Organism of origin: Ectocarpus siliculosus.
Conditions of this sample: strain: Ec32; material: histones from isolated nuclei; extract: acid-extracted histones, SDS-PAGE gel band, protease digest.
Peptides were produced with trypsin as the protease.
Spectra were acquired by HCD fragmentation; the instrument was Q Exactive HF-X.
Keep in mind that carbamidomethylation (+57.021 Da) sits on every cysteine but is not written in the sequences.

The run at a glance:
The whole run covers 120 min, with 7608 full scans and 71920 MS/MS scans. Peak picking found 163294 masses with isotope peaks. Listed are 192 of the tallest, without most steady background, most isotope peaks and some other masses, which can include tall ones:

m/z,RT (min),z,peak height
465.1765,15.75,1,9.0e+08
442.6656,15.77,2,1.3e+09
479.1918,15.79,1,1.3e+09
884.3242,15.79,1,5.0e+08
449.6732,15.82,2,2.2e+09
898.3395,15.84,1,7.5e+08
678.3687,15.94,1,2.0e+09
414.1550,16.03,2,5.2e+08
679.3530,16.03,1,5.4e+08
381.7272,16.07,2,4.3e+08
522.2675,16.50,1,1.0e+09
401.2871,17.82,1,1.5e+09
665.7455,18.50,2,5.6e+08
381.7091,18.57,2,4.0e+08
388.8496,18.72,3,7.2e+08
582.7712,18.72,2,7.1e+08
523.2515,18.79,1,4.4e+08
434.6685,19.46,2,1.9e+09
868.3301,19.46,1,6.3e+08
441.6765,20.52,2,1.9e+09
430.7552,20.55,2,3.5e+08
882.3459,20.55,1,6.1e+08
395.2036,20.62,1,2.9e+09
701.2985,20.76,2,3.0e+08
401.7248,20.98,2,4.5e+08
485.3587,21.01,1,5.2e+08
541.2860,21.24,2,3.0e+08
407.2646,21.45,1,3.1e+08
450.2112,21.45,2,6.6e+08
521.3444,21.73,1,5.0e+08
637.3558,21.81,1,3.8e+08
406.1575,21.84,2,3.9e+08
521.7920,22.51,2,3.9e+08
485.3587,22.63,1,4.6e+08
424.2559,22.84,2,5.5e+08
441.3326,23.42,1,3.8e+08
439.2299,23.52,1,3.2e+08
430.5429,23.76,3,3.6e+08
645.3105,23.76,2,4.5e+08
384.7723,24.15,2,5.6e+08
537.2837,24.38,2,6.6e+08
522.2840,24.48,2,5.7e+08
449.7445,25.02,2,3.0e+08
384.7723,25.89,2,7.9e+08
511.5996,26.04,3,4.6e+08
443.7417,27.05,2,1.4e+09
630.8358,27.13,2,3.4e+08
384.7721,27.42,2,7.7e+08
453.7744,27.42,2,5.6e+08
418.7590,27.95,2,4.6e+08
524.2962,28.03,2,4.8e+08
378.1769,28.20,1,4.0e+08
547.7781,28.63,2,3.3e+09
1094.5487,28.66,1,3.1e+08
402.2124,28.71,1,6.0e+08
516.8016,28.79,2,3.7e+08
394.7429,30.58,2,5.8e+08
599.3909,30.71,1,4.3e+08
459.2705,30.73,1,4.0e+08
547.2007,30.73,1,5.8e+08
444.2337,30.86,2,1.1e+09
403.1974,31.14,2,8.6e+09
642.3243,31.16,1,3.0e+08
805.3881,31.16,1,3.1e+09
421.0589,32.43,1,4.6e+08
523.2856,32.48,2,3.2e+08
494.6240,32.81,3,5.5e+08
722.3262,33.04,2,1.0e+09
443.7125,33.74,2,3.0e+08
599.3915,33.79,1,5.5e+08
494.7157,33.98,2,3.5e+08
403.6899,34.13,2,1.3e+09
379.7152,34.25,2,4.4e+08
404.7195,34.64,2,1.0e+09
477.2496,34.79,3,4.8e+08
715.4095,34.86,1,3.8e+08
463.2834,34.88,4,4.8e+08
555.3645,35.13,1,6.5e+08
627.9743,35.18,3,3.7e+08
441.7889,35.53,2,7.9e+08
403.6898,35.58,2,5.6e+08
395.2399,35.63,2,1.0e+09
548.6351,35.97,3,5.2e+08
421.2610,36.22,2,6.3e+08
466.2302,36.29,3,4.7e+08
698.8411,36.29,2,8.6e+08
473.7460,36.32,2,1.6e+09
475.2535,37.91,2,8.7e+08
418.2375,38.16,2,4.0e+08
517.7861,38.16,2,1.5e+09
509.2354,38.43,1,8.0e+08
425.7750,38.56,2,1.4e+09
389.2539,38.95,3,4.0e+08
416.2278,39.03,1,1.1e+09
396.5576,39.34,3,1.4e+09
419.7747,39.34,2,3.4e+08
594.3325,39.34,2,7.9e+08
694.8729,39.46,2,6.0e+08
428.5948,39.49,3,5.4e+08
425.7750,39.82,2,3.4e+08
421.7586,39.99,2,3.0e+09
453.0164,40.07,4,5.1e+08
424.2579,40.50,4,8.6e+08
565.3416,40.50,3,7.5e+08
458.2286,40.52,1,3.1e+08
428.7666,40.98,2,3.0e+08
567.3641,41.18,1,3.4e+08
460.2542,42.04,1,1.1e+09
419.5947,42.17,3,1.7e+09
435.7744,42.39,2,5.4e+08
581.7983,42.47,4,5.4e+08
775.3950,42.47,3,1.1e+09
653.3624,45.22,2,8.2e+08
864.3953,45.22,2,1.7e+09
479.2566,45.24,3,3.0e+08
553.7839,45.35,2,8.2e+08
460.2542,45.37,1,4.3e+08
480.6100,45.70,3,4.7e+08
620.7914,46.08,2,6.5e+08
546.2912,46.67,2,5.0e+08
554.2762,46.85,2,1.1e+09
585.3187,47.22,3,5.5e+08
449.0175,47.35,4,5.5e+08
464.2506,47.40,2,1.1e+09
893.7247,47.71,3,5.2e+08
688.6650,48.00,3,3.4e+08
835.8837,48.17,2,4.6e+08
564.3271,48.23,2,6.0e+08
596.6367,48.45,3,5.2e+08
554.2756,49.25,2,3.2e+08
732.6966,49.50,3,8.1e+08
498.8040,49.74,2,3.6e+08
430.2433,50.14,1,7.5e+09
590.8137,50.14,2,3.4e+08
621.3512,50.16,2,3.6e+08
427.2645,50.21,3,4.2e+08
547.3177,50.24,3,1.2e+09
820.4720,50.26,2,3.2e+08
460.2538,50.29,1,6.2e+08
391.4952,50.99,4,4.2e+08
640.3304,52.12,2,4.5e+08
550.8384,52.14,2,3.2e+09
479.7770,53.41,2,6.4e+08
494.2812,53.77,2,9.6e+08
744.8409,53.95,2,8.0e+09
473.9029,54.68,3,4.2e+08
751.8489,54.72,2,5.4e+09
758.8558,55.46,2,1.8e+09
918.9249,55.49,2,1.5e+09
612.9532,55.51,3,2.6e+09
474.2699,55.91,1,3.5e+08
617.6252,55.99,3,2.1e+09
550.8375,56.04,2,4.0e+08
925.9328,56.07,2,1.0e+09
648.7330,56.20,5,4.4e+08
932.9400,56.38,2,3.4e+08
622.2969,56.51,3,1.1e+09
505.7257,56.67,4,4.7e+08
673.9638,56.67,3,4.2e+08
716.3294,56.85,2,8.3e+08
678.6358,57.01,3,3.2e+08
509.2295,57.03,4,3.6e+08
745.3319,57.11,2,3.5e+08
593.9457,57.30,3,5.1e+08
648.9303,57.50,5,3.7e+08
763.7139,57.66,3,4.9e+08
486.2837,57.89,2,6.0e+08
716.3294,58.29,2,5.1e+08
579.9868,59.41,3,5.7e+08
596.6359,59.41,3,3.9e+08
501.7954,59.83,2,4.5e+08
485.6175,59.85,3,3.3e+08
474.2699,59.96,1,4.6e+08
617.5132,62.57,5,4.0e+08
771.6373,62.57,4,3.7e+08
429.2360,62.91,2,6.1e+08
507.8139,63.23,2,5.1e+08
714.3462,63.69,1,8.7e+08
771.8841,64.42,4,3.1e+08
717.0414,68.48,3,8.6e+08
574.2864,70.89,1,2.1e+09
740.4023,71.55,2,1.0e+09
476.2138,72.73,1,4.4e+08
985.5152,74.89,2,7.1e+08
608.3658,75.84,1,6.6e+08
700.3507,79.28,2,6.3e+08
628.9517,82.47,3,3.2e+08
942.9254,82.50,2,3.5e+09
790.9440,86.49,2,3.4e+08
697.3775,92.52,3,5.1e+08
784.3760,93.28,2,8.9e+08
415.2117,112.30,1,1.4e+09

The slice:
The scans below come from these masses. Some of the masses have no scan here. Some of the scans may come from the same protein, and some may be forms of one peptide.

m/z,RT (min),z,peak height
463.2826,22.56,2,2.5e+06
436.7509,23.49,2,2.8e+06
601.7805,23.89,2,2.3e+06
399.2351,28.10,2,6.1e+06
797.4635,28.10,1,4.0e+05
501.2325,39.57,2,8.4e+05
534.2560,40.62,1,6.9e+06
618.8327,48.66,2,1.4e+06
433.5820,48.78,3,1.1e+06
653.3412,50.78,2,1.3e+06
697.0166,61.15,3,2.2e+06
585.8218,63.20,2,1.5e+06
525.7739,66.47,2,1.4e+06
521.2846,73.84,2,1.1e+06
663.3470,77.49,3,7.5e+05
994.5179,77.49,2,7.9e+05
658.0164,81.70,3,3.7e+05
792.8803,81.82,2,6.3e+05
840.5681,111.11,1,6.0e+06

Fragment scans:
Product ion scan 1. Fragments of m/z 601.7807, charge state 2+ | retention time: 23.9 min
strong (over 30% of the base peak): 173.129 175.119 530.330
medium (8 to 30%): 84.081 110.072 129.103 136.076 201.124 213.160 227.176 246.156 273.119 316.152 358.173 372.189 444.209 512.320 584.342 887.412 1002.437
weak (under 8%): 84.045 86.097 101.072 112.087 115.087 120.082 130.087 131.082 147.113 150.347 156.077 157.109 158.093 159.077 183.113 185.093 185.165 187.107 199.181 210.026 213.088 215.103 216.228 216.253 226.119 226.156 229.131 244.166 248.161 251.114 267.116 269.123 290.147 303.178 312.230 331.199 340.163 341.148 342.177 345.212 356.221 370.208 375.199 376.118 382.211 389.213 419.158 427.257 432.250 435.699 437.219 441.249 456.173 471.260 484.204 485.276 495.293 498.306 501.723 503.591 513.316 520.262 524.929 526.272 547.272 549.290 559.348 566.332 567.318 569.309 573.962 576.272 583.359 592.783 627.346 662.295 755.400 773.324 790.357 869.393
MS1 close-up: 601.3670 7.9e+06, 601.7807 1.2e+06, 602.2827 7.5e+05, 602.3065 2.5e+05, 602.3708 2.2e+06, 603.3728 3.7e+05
Candidates, best first:
  TVDPQDDTSPK (very high)
From: Uncharacterized protein (Esi_0430_0005, D8LN90)
Peak annotations: 147.113 y1, 244.166 y2, 331.199 y3, 432.250 y4, 547.272 y5, 662.295 y6, 790.357 y7, 887.412 y8, 444.209 y8++, 1002.437 y9, 501.723 y9++, 201.124 b2, 316.152 b3, 129.103 y1-H2O, 130.087 y1-NH3, 226.156 y2-H2O, 773.324 y7-NH3, 869.393 y8-H2O, 435.699 y8-NH3++, 183.113 b2-H2O, 173.129 a2, 592.783 prec-H2O++, 341.148 DPQ internal, 456.173 DPQD internal, 84.045 Imm-Q-NH3, 84.081 Imm-K-NH3, 101.072 Imm-Q

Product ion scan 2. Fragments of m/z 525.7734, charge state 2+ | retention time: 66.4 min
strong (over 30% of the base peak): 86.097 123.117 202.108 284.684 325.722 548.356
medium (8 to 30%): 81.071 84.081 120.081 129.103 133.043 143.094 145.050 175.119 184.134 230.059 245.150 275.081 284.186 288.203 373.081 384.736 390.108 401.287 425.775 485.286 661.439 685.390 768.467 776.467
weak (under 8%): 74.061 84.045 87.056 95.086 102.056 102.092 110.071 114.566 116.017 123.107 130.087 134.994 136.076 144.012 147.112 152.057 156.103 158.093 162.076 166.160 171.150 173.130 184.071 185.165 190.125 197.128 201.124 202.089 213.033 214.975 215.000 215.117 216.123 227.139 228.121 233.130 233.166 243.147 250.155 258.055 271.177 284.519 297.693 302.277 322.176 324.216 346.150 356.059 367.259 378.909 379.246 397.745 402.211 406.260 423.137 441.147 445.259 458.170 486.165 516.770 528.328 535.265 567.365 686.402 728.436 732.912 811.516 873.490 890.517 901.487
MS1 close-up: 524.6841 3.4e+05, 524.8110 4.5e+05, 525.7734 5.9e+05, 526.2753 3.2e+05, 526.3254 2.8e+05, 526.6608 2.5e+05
Candidates, best first:
  CNDLFLLR (very high)
From: Uncharacterized protein (Esi_0430_0005, D8LN90)
Peak annotations: 175.119 y1, 288.203 y2, 401.287 y3, 548.356 y4, 661.439 y5, 776.467 y6, 890.517 y7, 275.081 b2, 390.108 b3, 158.093 y1-NH3, 271.177 y2-NH3, 873.490 y7-NH3, 258.055 b2-NH3, 373.081 b3-NH3, 486.165 b4-NH3, 133.043 a1, 516.770 prec-H2O++, 86.097 Imm-L/I, 87.056 Imm-N, 120.081 Imm-F

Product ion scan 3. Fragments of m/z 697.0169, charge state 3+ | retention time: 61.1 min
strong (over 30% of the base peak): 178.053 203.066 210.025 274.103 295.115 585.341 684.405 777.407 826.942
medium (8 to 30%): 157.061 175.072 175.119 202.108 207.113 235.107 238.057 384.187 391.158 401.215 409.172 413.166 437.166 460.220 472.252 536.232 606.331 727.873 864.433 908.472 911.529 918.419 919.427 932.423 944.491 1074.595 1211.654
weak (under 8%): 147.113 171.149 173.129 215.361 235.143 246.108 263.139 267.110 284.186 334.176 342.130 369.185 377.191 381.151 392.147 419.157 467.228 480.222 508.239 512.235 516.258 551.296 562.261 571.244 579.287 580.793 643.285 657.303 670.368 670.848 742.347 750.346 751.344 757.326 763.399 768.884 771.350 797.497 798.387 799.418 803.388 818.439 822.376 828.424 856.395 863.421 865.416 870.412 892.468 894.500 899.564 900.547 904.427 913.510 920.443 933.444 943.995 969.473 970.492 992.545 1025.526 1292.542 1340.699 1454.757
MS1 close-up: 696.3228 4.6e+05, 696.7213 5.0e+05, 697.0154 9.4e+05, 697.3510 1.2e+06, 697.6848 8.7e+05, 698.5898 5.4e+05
Candidates, best first:
  SDAYVVNEHYNIVLAPER (very high)
From: Uncharacterized protein (Esi_0430_0005, D8LN90)
Peak annotations: 175.119 y1, 401.215 y3, 472.252 y4, 585.341 y5, 684.405 y6, 911.529 y8, 1074.595 y9, 1211.654 y10, 606.331 y10++, 1340.699 y11, 670.848 y11++, 727.873 y12++, 777.407 y13++, 826.942 y14++, 908.472 y15++, 943.995 y16++, 203.066 b2, 274.103 b3, 437.166 b4, 536.232 b5, 384.187 y3-NH3, 894.500 y8-NH3, 419.157 b4-H2O, 175.072 a2, 246.108 a3, 409.172 a4, 508.239 a5, 207.113 AY-CO internal, 235.107 AY internal, 235.143 YV-CO internal, 263.139 YV internal, 267.110 EH internal, 334.176 AYV internal, 381.151 NEH internal, 480.222 VNEH internal, 944.491 y16++ M+1

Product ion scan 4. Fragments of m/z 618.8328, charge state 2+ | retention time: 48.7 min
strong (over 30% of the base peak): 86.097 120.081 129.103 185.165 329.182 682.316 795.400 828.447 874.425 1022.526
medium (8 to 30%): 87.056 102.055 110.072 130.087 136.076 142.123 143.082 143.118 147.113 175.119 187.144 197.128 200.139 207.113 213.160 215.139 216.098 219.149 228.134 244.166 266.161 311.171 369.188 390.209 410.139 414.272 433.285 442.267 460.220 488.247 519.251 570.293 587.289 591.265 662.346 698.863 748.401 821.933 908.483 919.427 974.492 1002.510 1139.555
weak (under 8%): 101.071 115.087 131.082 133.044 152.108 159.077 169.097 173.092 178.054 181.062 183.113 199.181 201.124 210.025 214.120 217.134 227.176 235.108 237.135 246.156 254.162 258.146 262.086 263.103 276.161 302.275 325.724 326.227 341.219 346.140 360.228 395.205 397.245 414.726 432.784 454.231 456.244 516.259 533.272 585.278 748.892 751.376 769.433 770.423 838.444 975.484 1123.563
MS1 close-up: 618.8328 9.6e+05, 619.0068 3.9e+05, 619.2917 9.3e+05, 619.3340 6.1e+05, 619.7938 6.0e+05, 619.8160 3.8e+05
Candidates, best first:
  LTNLIYENTR (very high)
From: Uncharacterized protein (Esi_0430_0005, D8LN90)
Peak annotations: 175.119 y1, 390.209 y3, 519.251 y4, 682.316 y5, 795.400 y6, 908.483 y7, 1022.526 y8, 215.139 b2, 329.182 b3, 442.267 b4, 197.128 b2-H2O, 311.171 b3-H2O, 187.144 a2, 414.272 a4, 341.219 NLI internal, 86.097 Imm-L/I, 87.056 Imm-N, 102.055 Imm-E, 136.076 Imm-Y

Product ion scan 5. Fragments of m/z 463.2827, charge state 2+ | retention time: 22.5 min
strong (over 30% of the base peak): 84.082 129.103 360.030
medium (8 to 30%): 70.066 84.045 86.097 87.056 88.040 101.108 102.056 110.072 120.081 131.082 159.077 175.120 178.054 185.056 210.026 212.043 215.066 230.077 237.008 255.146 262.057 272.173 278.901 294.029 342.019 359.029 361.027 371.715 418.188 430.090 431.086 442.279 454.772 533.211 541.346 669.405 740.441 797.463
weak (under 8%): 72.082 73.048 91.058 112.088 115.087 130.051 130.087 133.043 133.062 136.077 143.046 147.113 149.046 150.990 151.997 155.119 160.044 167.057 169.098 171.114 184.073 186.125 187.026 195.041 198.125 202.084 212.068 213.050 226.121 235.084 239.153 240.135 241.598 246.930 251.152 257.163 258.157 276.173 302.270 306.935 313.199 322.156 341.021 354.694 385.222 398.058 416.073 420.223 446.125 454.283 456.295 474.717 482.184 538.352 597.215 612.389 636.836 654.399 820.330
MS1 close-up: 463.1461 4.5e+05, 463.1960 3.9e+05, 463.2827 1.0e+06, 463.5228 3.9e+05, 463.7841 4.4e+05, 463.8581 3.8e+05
Candidates, best first:
  KGAGAVAVPR (very high)
From: Uncharacterized protein (Esi_0430_0005, D8LN90)
Peak annotations: 175.120 y1, 272.173 y2, 442.279 y4, 541.346 y5, 612.389 y6, 669.405 y7, 740.441 y8, 797.463 y9, 186.125 b2, 257.163 b3, 385.222 b5, 654.399 b8, 255.146 y2-NH3, 169.098 b2-NH3, 239.153 b3-H2O, 240.135 b3-NH3, 101.108 a1, 454.283 prec-H2O++, 454.772 prec-NH3++, 70.066 Imm-P, 72.082 Imm-V, 84.082 Imm-K-NH3, 112.088 Imm-R-NH3

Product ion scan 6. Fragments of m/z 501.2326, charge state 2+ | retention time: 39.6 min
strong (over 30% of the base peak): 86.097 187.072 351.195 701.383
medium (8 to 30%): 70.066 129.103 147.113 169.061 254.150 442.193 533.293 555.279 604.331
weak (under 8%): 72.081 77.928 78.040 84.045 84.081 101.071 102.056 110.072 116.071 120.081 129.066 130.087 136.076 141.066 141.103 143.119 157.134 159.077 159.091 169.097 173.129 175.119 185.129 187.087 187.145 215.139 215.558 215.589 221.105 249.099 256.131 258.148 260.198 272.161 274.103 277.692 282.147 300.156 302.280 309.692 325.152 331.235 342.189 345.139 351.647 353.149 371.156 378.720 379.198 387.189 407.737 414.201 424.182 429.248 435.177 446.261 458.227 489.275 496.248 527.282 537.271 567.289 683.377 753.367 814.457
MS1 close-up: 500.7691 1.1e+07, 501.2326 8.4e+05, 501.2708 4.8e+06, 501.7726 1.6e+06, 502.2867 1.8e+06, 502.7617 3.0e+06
Candidates, best first: no confident match
Several fragments fit a peptide of similar m/z: EGLPASDAIK, 2+, precursor 500.77. Ions: 147.113 y1, 187.072 b2, 260.198 y2, 300.156 b3, 331.235 y3, 446.261 y4, 533.293 y5, 555.279 b6, 604.331 y6, 701.383 y7

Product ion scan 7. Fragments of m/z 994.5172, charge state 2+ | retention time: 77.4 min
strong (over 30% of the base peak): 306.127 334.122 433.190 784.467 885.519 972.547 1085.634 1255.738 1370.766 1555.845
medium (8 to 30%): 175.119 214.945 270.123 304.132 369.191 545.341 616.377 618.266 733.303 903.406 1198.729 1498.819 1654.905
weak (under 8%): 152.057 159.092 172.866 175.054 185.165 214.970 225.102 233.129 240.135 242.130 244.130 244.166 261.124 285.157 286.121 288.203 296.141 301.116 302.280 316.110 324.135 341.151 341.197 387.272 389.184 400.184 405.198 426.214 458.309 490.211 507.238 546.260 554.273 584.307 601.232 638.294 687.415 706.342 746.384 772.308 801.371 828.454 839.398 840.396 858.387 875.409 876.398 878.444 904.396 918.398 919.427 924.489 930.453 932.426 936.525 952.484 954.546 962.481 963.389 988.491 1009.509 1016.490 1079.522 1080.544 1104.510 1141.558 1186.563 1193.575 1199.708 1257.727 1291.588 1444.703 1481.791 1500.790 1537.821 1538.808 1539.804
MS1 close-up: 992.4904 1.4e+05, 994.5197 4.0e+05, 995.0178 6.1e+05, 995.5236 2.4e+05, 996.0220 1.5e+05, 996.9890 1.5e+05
Candidates, best first:
  M(ox)WVGQDGLLSTPAASAVIR (very high)
From: Uncharacterized protein (Esi_0430_0005, D8LN90)
Peak annotations: 175.119 y1, 288.203 y2, 387.272 y3, 458.309 y4, 545.341 y5, 616.377 y6, 687.415 y7, 784.467 y8, 885.519 y9, 972.547 y10, 1085.634 y11, 1255.738 y13, 1370.766 y14, 1498.819 y15, 1555.845 y16, 1654.905 y17, 334.122 b2, 433.190 b3, 490.211 b4, 618.266 b5, 733.303 b6, 903.406 b8, 1016.490 b9, 954.546 y10-H2O, 1481.791 y15-NH3, 1537.821 y16-H2O, 1538.808 y16-NH3, 270.123 b2-CH4SO, 316.110 b2-H2O, 369.191 b3-CH4SO, 426.214 b4-CH4SO, 554.273 b5-CH4SO, 772.308 b7-H2O, 952.484 b9-CH4SO, 1186.563 b11-H2O, 306.127 a2, 405.198 a3, 875.409 a8, 988.491 a9, 240.135 PAA internal, 285.157 VGQ internal, 301.116 GQD internal, 400.184 VGQD internal, 159.092 Imm-W, 1539.804 y16-NH3 M+1

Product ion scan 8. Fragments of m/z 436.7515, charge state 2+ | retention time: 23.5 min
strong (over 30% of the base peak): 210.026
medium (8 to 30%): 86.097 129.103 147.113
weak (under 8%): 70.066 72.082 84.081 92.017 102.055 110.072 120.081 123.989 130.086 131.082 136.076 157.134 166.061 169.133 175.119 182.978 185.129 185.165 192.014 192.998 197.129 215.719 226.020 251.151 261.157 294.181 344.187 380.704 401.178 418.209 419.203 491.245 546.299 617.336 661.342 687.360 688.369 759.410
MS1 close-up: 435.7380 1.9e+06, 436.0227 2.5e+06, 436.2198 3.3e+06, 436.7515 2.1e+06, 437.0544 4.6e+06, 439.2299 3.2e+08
Candidates, best first:
  IAAANGVTR (very high)
From: Uncharacterized protein (Esi_0430_0005, D8LN90)
Peak annotations: 175.119 y1, 546.299 y5, 617.336 y6, 688.369 y7, 759.410 y8, 185.129 b2, 157.134 a2, 72.082 Imm-V, 86.097 Imm-L/I

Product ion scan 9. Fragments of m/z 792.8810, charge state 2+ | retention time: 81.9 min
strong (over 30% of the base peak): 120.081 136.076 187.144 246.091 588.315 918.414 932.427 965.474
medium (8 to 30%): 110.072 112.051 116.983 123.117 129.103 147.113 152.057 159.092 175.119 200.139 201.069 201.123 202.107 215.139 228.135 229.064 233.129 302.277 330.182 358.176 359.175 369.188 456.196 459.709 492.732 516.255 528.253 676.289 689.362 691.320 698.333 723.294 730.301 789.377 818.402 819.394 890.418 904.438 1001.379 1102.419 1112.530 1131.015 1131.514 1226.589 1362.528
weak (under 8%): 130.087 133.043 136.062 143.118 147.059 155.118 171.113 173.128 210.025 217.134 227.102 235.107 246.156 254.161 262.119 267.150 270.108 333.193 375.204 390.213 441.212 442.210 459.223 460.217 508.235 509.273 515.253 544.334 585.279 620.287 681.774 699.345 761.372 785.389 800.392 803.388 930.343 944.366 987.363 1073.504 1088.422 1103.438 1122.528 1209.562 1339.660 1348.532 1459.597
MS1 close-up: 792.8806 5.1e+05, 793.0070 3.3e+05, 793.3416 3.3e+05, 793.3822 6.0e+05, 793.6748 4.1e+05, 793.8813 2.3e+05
Candidates, best first:
  MNINFFETPTGWK (very high)
From: Uncharacterized protein (Esi_0430_0005, D8LN90)
Peak annotations: 147.113 y1, 333.193 y2, 390.213 y3, 588.315 y5, 689.362 y6, 818.402 y7, 965.474 y8, 1226.589 y10, 1339.660 y11, 246.091 b2, 359.175 b3, 620.287 b5, 129.103 y1-H2O, 130.087 y1-NH3, 800.392 y7-H2O, 1209.562 y10-NH3, 229.064 b2-NH3, 456.196 b4-NH3, 375.204 INF internal, 442.210 PTGW internal, 120.081 Imm-F, 159.092 Imm-W

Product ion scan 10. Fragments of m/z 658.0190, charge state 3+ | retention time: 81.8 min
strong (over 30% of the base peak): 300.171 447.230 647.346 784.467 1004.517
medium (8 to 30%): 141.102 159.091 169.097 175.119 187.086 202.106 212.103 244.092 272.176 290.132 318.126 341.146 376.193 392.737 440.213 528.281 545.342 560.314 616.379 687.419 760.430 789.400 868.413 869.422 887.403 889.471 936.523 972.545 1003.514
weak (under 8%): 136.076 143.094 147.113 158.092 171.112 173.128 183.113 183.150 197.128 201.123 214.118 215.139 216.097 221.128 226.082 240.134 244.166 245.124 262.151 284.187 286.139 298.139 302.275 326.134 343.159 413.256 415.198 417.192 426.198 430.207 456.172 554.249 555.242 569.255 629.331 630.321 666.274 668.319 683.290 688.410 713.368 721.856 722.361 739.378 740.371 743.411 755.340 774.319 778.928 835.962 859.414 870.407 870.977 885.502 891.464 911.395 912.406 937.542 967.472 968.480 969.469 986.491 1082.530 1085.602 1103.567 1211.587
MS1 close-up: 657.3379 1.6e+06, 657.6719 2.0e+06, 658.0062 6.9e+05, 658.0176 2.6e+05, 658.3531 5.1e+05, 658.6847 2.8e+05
Against scan 7, the neutral mass is about 15.98 Da lighter. Shared peaks include that scan's y1, y5, y6, y7, y8, y9 and y10. Shifted by that mass: scan 7's b8 to 887.403.
Candidates, best first:
  MWVGQDGLLSTPAASAVIR (very high)
From: Uncharacterized protein (Esi_0430_0005, D8LN90)
Peak annotations: 175.119 y1, 545.342 y5, 616.379 y6, 687.419 y7, 784.467 y8, 392.737 y8++, 885.502 y9, 972.545 y10, 318.126 b2, 417.192 b3, 774.319 b7, 887.403 b8, 158.092 y1-NH3, 290.132 a2, 859.414 a8, 240.134 PAA internal, 286.139 DGL internal, 159.091 Imm-W
Probable co-eluting peptide: IWLDPNEVNEISLANSR, 3+, precursor 657.34. Ions: 262.151 y2, 300.171 b2, 376.193 y3, 413.256 b3, 447.230 y4, 528.281 b4, 560.314 y5, 647.346 y6, 739.378 b6, 760.430 y7, 868.413 b7, 889.471 y8, 1003.514 y9

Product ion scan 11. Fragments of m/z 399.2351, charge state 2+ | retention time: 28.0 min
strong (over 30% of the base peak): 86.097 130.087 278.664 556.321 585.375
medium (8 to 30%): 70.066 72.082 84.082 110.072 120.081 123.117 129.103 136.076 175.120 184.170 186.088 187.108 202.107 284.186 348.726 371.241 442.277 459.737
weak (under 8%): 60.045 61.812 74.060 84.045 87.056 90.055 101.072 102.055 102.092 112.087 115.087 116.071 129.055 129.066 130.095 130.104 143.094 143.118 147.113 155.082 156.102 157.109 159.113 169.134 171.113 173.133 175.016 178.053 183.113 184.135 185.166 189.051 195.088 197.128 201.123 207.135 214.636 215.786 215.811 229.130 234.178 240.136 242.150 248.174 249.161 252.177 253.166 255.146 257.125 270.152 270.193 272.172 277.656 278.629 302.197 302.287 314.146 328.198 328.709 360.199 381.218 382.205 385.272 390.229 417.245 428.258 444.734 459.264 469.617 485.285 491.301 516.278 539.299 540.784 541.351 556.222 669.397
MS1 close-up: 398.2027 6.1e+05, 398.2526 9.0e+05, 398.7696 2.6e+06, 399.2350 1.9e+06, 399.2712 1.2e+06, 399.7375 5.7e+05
Compared with scan 5, this peptide measures about 128.10 Da lighter. Shared peaks include scan 5's y1, y2, y4 and y5. Moved by the same mass: scan 5's b3 to 129.066 (b2 here), b5 to 257.125 (b4 here).
Candidates, best first:
  GAGAVAVPR (very high)
From: Uncharacterized protein (Esi_0430_0005, D8LN90)
Peak annotations: 175.120 y1, 272.172 y2, 371.241 y3, 442.277 y4, 541.351 y5, 129.066 b2, 186.088 b3, 257.125 b4, 157.109 y1-H2O, 255.146 y2-NH3, 101.072 a2, 229.130 a4, 390.229 prec-H2O++, 70.066 Imm-P, 72.082 Imm-V, 112.087 Imm-R-NH3

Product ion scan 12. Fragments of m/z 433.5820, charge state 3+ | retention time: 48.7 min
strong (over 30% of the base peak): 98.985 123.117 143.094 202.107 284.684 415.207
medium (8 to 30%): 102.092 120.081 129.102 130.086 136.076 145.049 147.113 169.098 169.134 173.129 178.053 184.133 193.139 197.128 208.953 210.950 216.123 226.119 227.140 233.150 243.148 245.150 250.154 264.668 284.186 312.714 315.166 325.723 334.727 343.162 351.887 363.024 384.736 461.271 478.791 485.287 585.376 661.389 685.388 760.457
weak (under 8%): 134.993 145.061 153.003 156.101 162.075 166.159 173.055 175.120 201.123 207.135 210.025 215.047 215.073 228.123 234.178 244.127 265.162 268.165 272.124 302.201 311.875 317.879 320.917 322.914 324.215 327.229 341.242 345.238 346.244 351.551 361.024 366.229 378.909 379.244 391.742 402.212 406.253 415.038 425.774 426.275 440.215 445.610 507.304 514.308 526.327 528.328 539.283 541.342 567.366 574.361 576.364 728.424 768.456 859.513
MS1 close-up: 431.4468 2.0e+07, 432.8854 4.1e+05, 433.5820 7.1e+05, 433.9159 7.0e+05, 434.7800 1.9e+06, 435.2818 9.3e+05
Candidates, best first:
  N(deam)GVAPVVSLDAKK (high)
From: Uncharacterized protein (Esi_0430_0005, D8LN90)
Peak annotations: 147.113 y1, 346.244 y3, 461.271 y4, 574.361 y5, 661.389 y6, 760.457 y7, 478.791 y9++, 514.308 y10++, 173.055 b2, 272.124 b3, 343.162 b4, 440.215 b5, 539.283 b6, 129.102 y1-H2O, 130.086 y1-NH3, 145.061 a2, 244.127 a3, 315.166 a4

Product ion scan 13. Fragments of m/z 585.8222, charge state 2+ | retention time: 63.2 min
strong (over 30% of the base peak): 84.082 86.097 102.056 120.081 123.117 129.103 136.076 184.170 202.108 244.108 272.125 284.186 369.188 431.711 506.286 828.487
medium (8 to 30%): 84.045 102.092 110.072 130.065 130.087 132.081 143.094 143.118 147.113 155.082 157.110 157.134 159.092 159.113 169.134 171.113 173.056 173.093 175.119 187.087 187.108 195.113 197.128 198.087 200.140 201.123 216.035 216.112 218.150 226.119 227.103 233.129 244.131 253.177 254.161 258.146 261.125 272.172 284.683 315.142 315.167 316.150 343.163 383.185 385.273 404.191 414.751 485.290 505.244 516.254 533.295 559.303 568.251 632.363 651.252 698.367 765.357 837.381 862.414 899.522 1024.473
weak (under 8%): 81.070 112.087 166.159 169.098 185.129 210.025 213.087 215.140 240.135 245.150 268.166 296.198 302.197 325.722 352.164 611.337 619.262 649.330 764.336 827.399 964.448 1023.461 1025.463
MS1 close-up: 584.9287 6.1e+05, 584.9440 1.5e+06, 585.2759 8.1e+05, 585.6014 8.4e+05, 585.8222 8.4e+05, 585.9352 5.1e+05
Compared with scan 12, the neutral mass is about 128.09 Da lighter. The peaks in common include scan 12's b2, b3, b4 and y1. Moved by the same mass: that scan's y3 to 218.150 (y2 here), y6 to 533.295 (y5 here), y7 to 632.363 (y6 here).
Candidates, best first:
  N(deam)GVAPVVSLDAK (very high)
From: Uncharacterized protein (Esi_0430_0005, D8LN90)
Peak annotations: 147.113 y1, 218.150 y2, 533.295 y5, 632.363 y6, 828.487 y8, 899.522 y9, 173.056 b2, 272.125 b3, 343.163 b4, 129.103 y1-H2O, 130.087 y1-NH3, 200.140 y2-H2O, 201.123 y2-NH3, 315.167 y3-H2O, 316.150 y3-NH3, 244.131 a3, 268.166 VAP internal, 296.198 PVV internal, 611.337 PVVSLD internal, 84.082 Imm-K-NH3, 86.097 Imm-L/I

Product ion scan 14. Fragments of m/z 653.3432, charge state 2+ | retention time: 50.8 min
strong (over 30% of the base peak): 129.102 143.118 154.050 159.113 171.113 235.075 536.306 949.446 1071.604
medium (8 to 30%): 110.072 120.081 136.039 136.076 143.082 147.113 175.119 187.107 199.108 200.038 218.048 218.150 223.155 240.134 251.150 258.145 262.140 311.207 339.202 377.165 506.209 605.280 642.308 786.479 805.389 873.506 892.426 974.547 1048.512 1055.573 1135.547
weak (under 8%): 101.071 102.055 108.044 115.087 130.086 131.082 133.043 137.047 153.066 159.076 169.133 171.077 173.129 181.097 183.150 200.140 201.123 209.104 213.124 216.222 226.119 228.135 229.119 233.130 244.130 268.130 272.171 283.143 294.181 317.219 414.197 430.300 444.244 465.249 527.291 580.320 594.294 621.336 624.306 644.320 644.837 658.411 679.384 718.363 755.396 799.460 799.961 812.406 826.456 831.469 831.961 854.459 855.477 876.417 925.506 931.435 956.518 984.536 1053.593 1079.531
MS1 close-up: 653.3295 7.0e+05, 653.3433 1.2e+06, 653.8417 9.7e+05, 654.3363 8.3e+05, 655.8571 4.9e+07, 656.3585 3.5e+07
Candidates, best first:
  SM(ox)PTSGALDLVAK (high)
From: Uncharacterized protein (Esi_0430_0005, D8LN90)
Peak annotations: 147.113 y1, 218.150 y2, 317.219 y3, 430.300 y4, 658.411 y6, 786.479 y8, 873.506 y9, 974.547 y10, 1071.604 y11, 536.306 y11++, 235.075 b2, 129.102 y1-H2O, 130.086 y1-NH3, 200.140 y2-H2O, 201.123 y2-NH3, 1053.593 y11-H2O, 171.077 b2-CH4SO, 268.130 b3-CH4SO, 621.336 prec-CH4SO++, 414.197 PTSGA internal

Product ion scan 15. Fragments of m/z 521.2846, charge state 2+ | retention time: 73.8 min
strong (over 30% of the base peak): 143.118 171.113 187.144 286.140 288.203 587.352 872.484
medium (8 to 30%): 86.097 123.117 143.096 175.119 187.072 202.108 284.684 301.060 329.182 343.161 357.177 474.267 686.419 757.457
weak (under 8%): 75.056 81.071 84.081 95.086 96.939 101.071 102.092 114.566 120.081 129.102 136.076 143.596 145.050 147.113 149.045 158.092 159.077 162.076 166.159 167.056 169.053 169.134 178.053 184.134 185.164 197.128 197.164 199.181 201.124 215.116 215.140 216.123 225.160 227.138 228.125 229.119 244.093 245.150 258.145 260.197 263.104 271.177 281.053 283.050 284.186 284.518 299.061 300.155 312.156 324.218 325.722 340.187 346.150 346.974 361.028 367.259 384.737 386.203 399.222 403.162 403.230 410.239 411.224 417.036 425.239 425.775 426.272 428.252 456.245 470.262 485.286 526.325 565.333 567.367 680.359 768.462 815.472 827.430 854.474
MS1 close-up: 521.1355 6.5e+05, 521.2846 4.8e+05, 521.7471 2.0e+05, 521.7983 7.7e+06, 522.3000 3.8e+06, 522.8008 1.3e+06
Candidates, best first:
  TIFDFSAIK (high)
From: Uncharacterized protein (Esi_0430_0005, D8LN90)
Peak annotations: 147.113 y1, 260.197 y2, 565.333 y5, 680.359 y6, 827.430 y7, 215.140 b2, 129.102 y1-H2O, 201.124 y4-NH3++, 197.128 b2-H2O, 187.144 a2, 84.081 Imm-K-NH3, 86.097 Imm-L/I, 120.081 Imm-F
Probable co-eluting peptide: GIDAVLADLR, 2+, precursor 521.80. Ions: 171.113 b2, 175.119 y1, 286.140 b3, 288.203 y2, 357.177 b4, 403.230 y3, 456.245 b5, 474.267 y4, 587.352 y5, 686.419 y6, 757.457 y7, 872.484 y8

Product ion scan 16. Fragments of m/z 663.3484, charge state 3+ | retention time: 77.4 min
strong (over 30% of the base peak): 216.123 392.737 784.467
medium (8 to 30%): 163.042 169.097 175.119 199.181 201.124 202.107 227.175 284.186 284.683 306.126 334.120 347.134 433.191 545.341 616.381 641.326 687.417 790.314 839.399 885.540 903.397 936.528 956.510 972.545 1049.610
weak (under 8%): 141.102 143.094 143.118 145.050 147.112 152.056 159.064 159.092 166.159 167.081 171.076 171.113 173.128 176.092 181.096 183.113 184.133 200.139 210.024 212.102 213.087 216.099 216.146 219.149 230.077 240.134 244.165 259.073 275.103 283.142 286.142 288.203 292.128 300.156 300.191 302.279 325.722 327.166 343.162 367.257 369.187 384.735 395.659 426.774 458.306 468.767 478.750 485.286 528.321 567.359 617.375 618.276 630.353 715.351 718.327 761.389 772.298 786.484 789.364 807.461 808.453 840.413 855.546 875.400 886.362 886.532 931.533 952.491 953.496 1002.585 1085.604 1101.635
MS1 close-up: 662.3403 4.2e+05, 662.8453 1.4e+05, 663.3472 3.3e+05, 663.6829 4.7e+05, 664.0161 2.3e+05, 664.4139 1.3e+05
Same neutral mass as scan 7, at another charge and at about the same time. The peaks in common include scan 7's y1, y2, y4, y5, y6, y7, y8 and y10.
Candidates, best first:
  M(ox)WVGQDGLLSTPAASAVIR (very high)
From: Uncharacterized protein (Esi_0430_0005, D8LN90)
Peak annotations: 175.119 y1, 288.203 y2, 458.306 y4, 545.341 y5, 616.381 y6, 687.417 y7, 784.467 y8, 392.737 y8++, 972.545 y10, 334.120 b2, 433.191 b3, 618.276 b5, 790.314 b7, 903.397 b8, 528.321 y5-NH3, 772.298 b7-H2O, 839.399 b8-CH4SO, 886.362 b8-NH3, 952.491 b9-CH4SO, 306.126 a2, 240.134 PAA internal, 286.142 DGL internal, 327.166 PAAS internal, 159.092 Imm-W, 953.496 b9-CH4SO M+1

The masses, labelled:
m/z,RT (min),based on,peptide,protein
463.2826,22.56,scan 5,KGAGAVAVPR,Uncharacterized protein (D8LN90)
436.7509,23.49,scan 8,IAAANGVTR,Uncharacterized protein (D8LN90)
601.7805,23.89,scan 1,TVDPQDDTSPK,Uncharacterized protein (D8LN90)
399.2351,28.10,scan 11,GAGAVAVPR,Uncharacterized protein (D8LN90)
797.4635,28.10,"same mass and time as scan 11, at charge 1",GAGAVAVPR,Uncharacterized protein (D8LN90)
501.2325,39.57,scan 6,unknown,-
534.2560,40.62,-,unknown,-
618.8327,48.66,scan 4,LTNLIYENTR,Uncharacterized protein (D8LN90)
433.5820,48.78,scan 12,N(deam)GVAPVVSLDAKK,Uncharacterized protein (D8LN90)
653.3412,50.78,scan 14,SM(ox)PTSGALDLVAK,Uncharacterized protein (D8LN90)
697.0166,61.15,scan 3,SDAYVVNEHYNIVLAPER,Uncharacterized protein (D8LN90)
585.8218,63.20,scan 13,N(deam)GVAPVVSLDAK,Uncharacterized protein (D8LN90)
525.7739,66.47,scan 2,CNDLFLLR,Uncharacterized protein (D8LN90)
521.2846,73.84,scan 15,TIFDFSAIK,Uncharacterized protein (D8LN90)
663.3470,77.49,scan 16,M(ox)WVGQDGLLSTPAASAVIR,Uncharacterized protein (D8LN90)
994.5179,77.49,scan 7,M(ox)WVGQDGLLSTPAASAVIR,Uncharacterized protein (D8LN90)
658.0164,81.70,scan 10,MWVGQDGLLSTPAASAVIR,Uncharacterized protein (D8LN90)
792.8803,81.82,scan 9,MNINFFETPTGWK,Uncharacterized protein (D8LN90)
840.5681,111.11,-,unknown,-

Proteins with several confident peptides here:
- Scans 1, 2, 3, 4, 5, 7, 8, 9, 10, 11, 12, 13, 14, 15 and 16: 13 peptides of Uncharacterized protein (Esi_0430_0005, D8LN90). These scans cover residues 327-337, 353-362, 371-409, 560-587, 631-640, 690-698, 835-847 and 849-861 of its 1071 residues.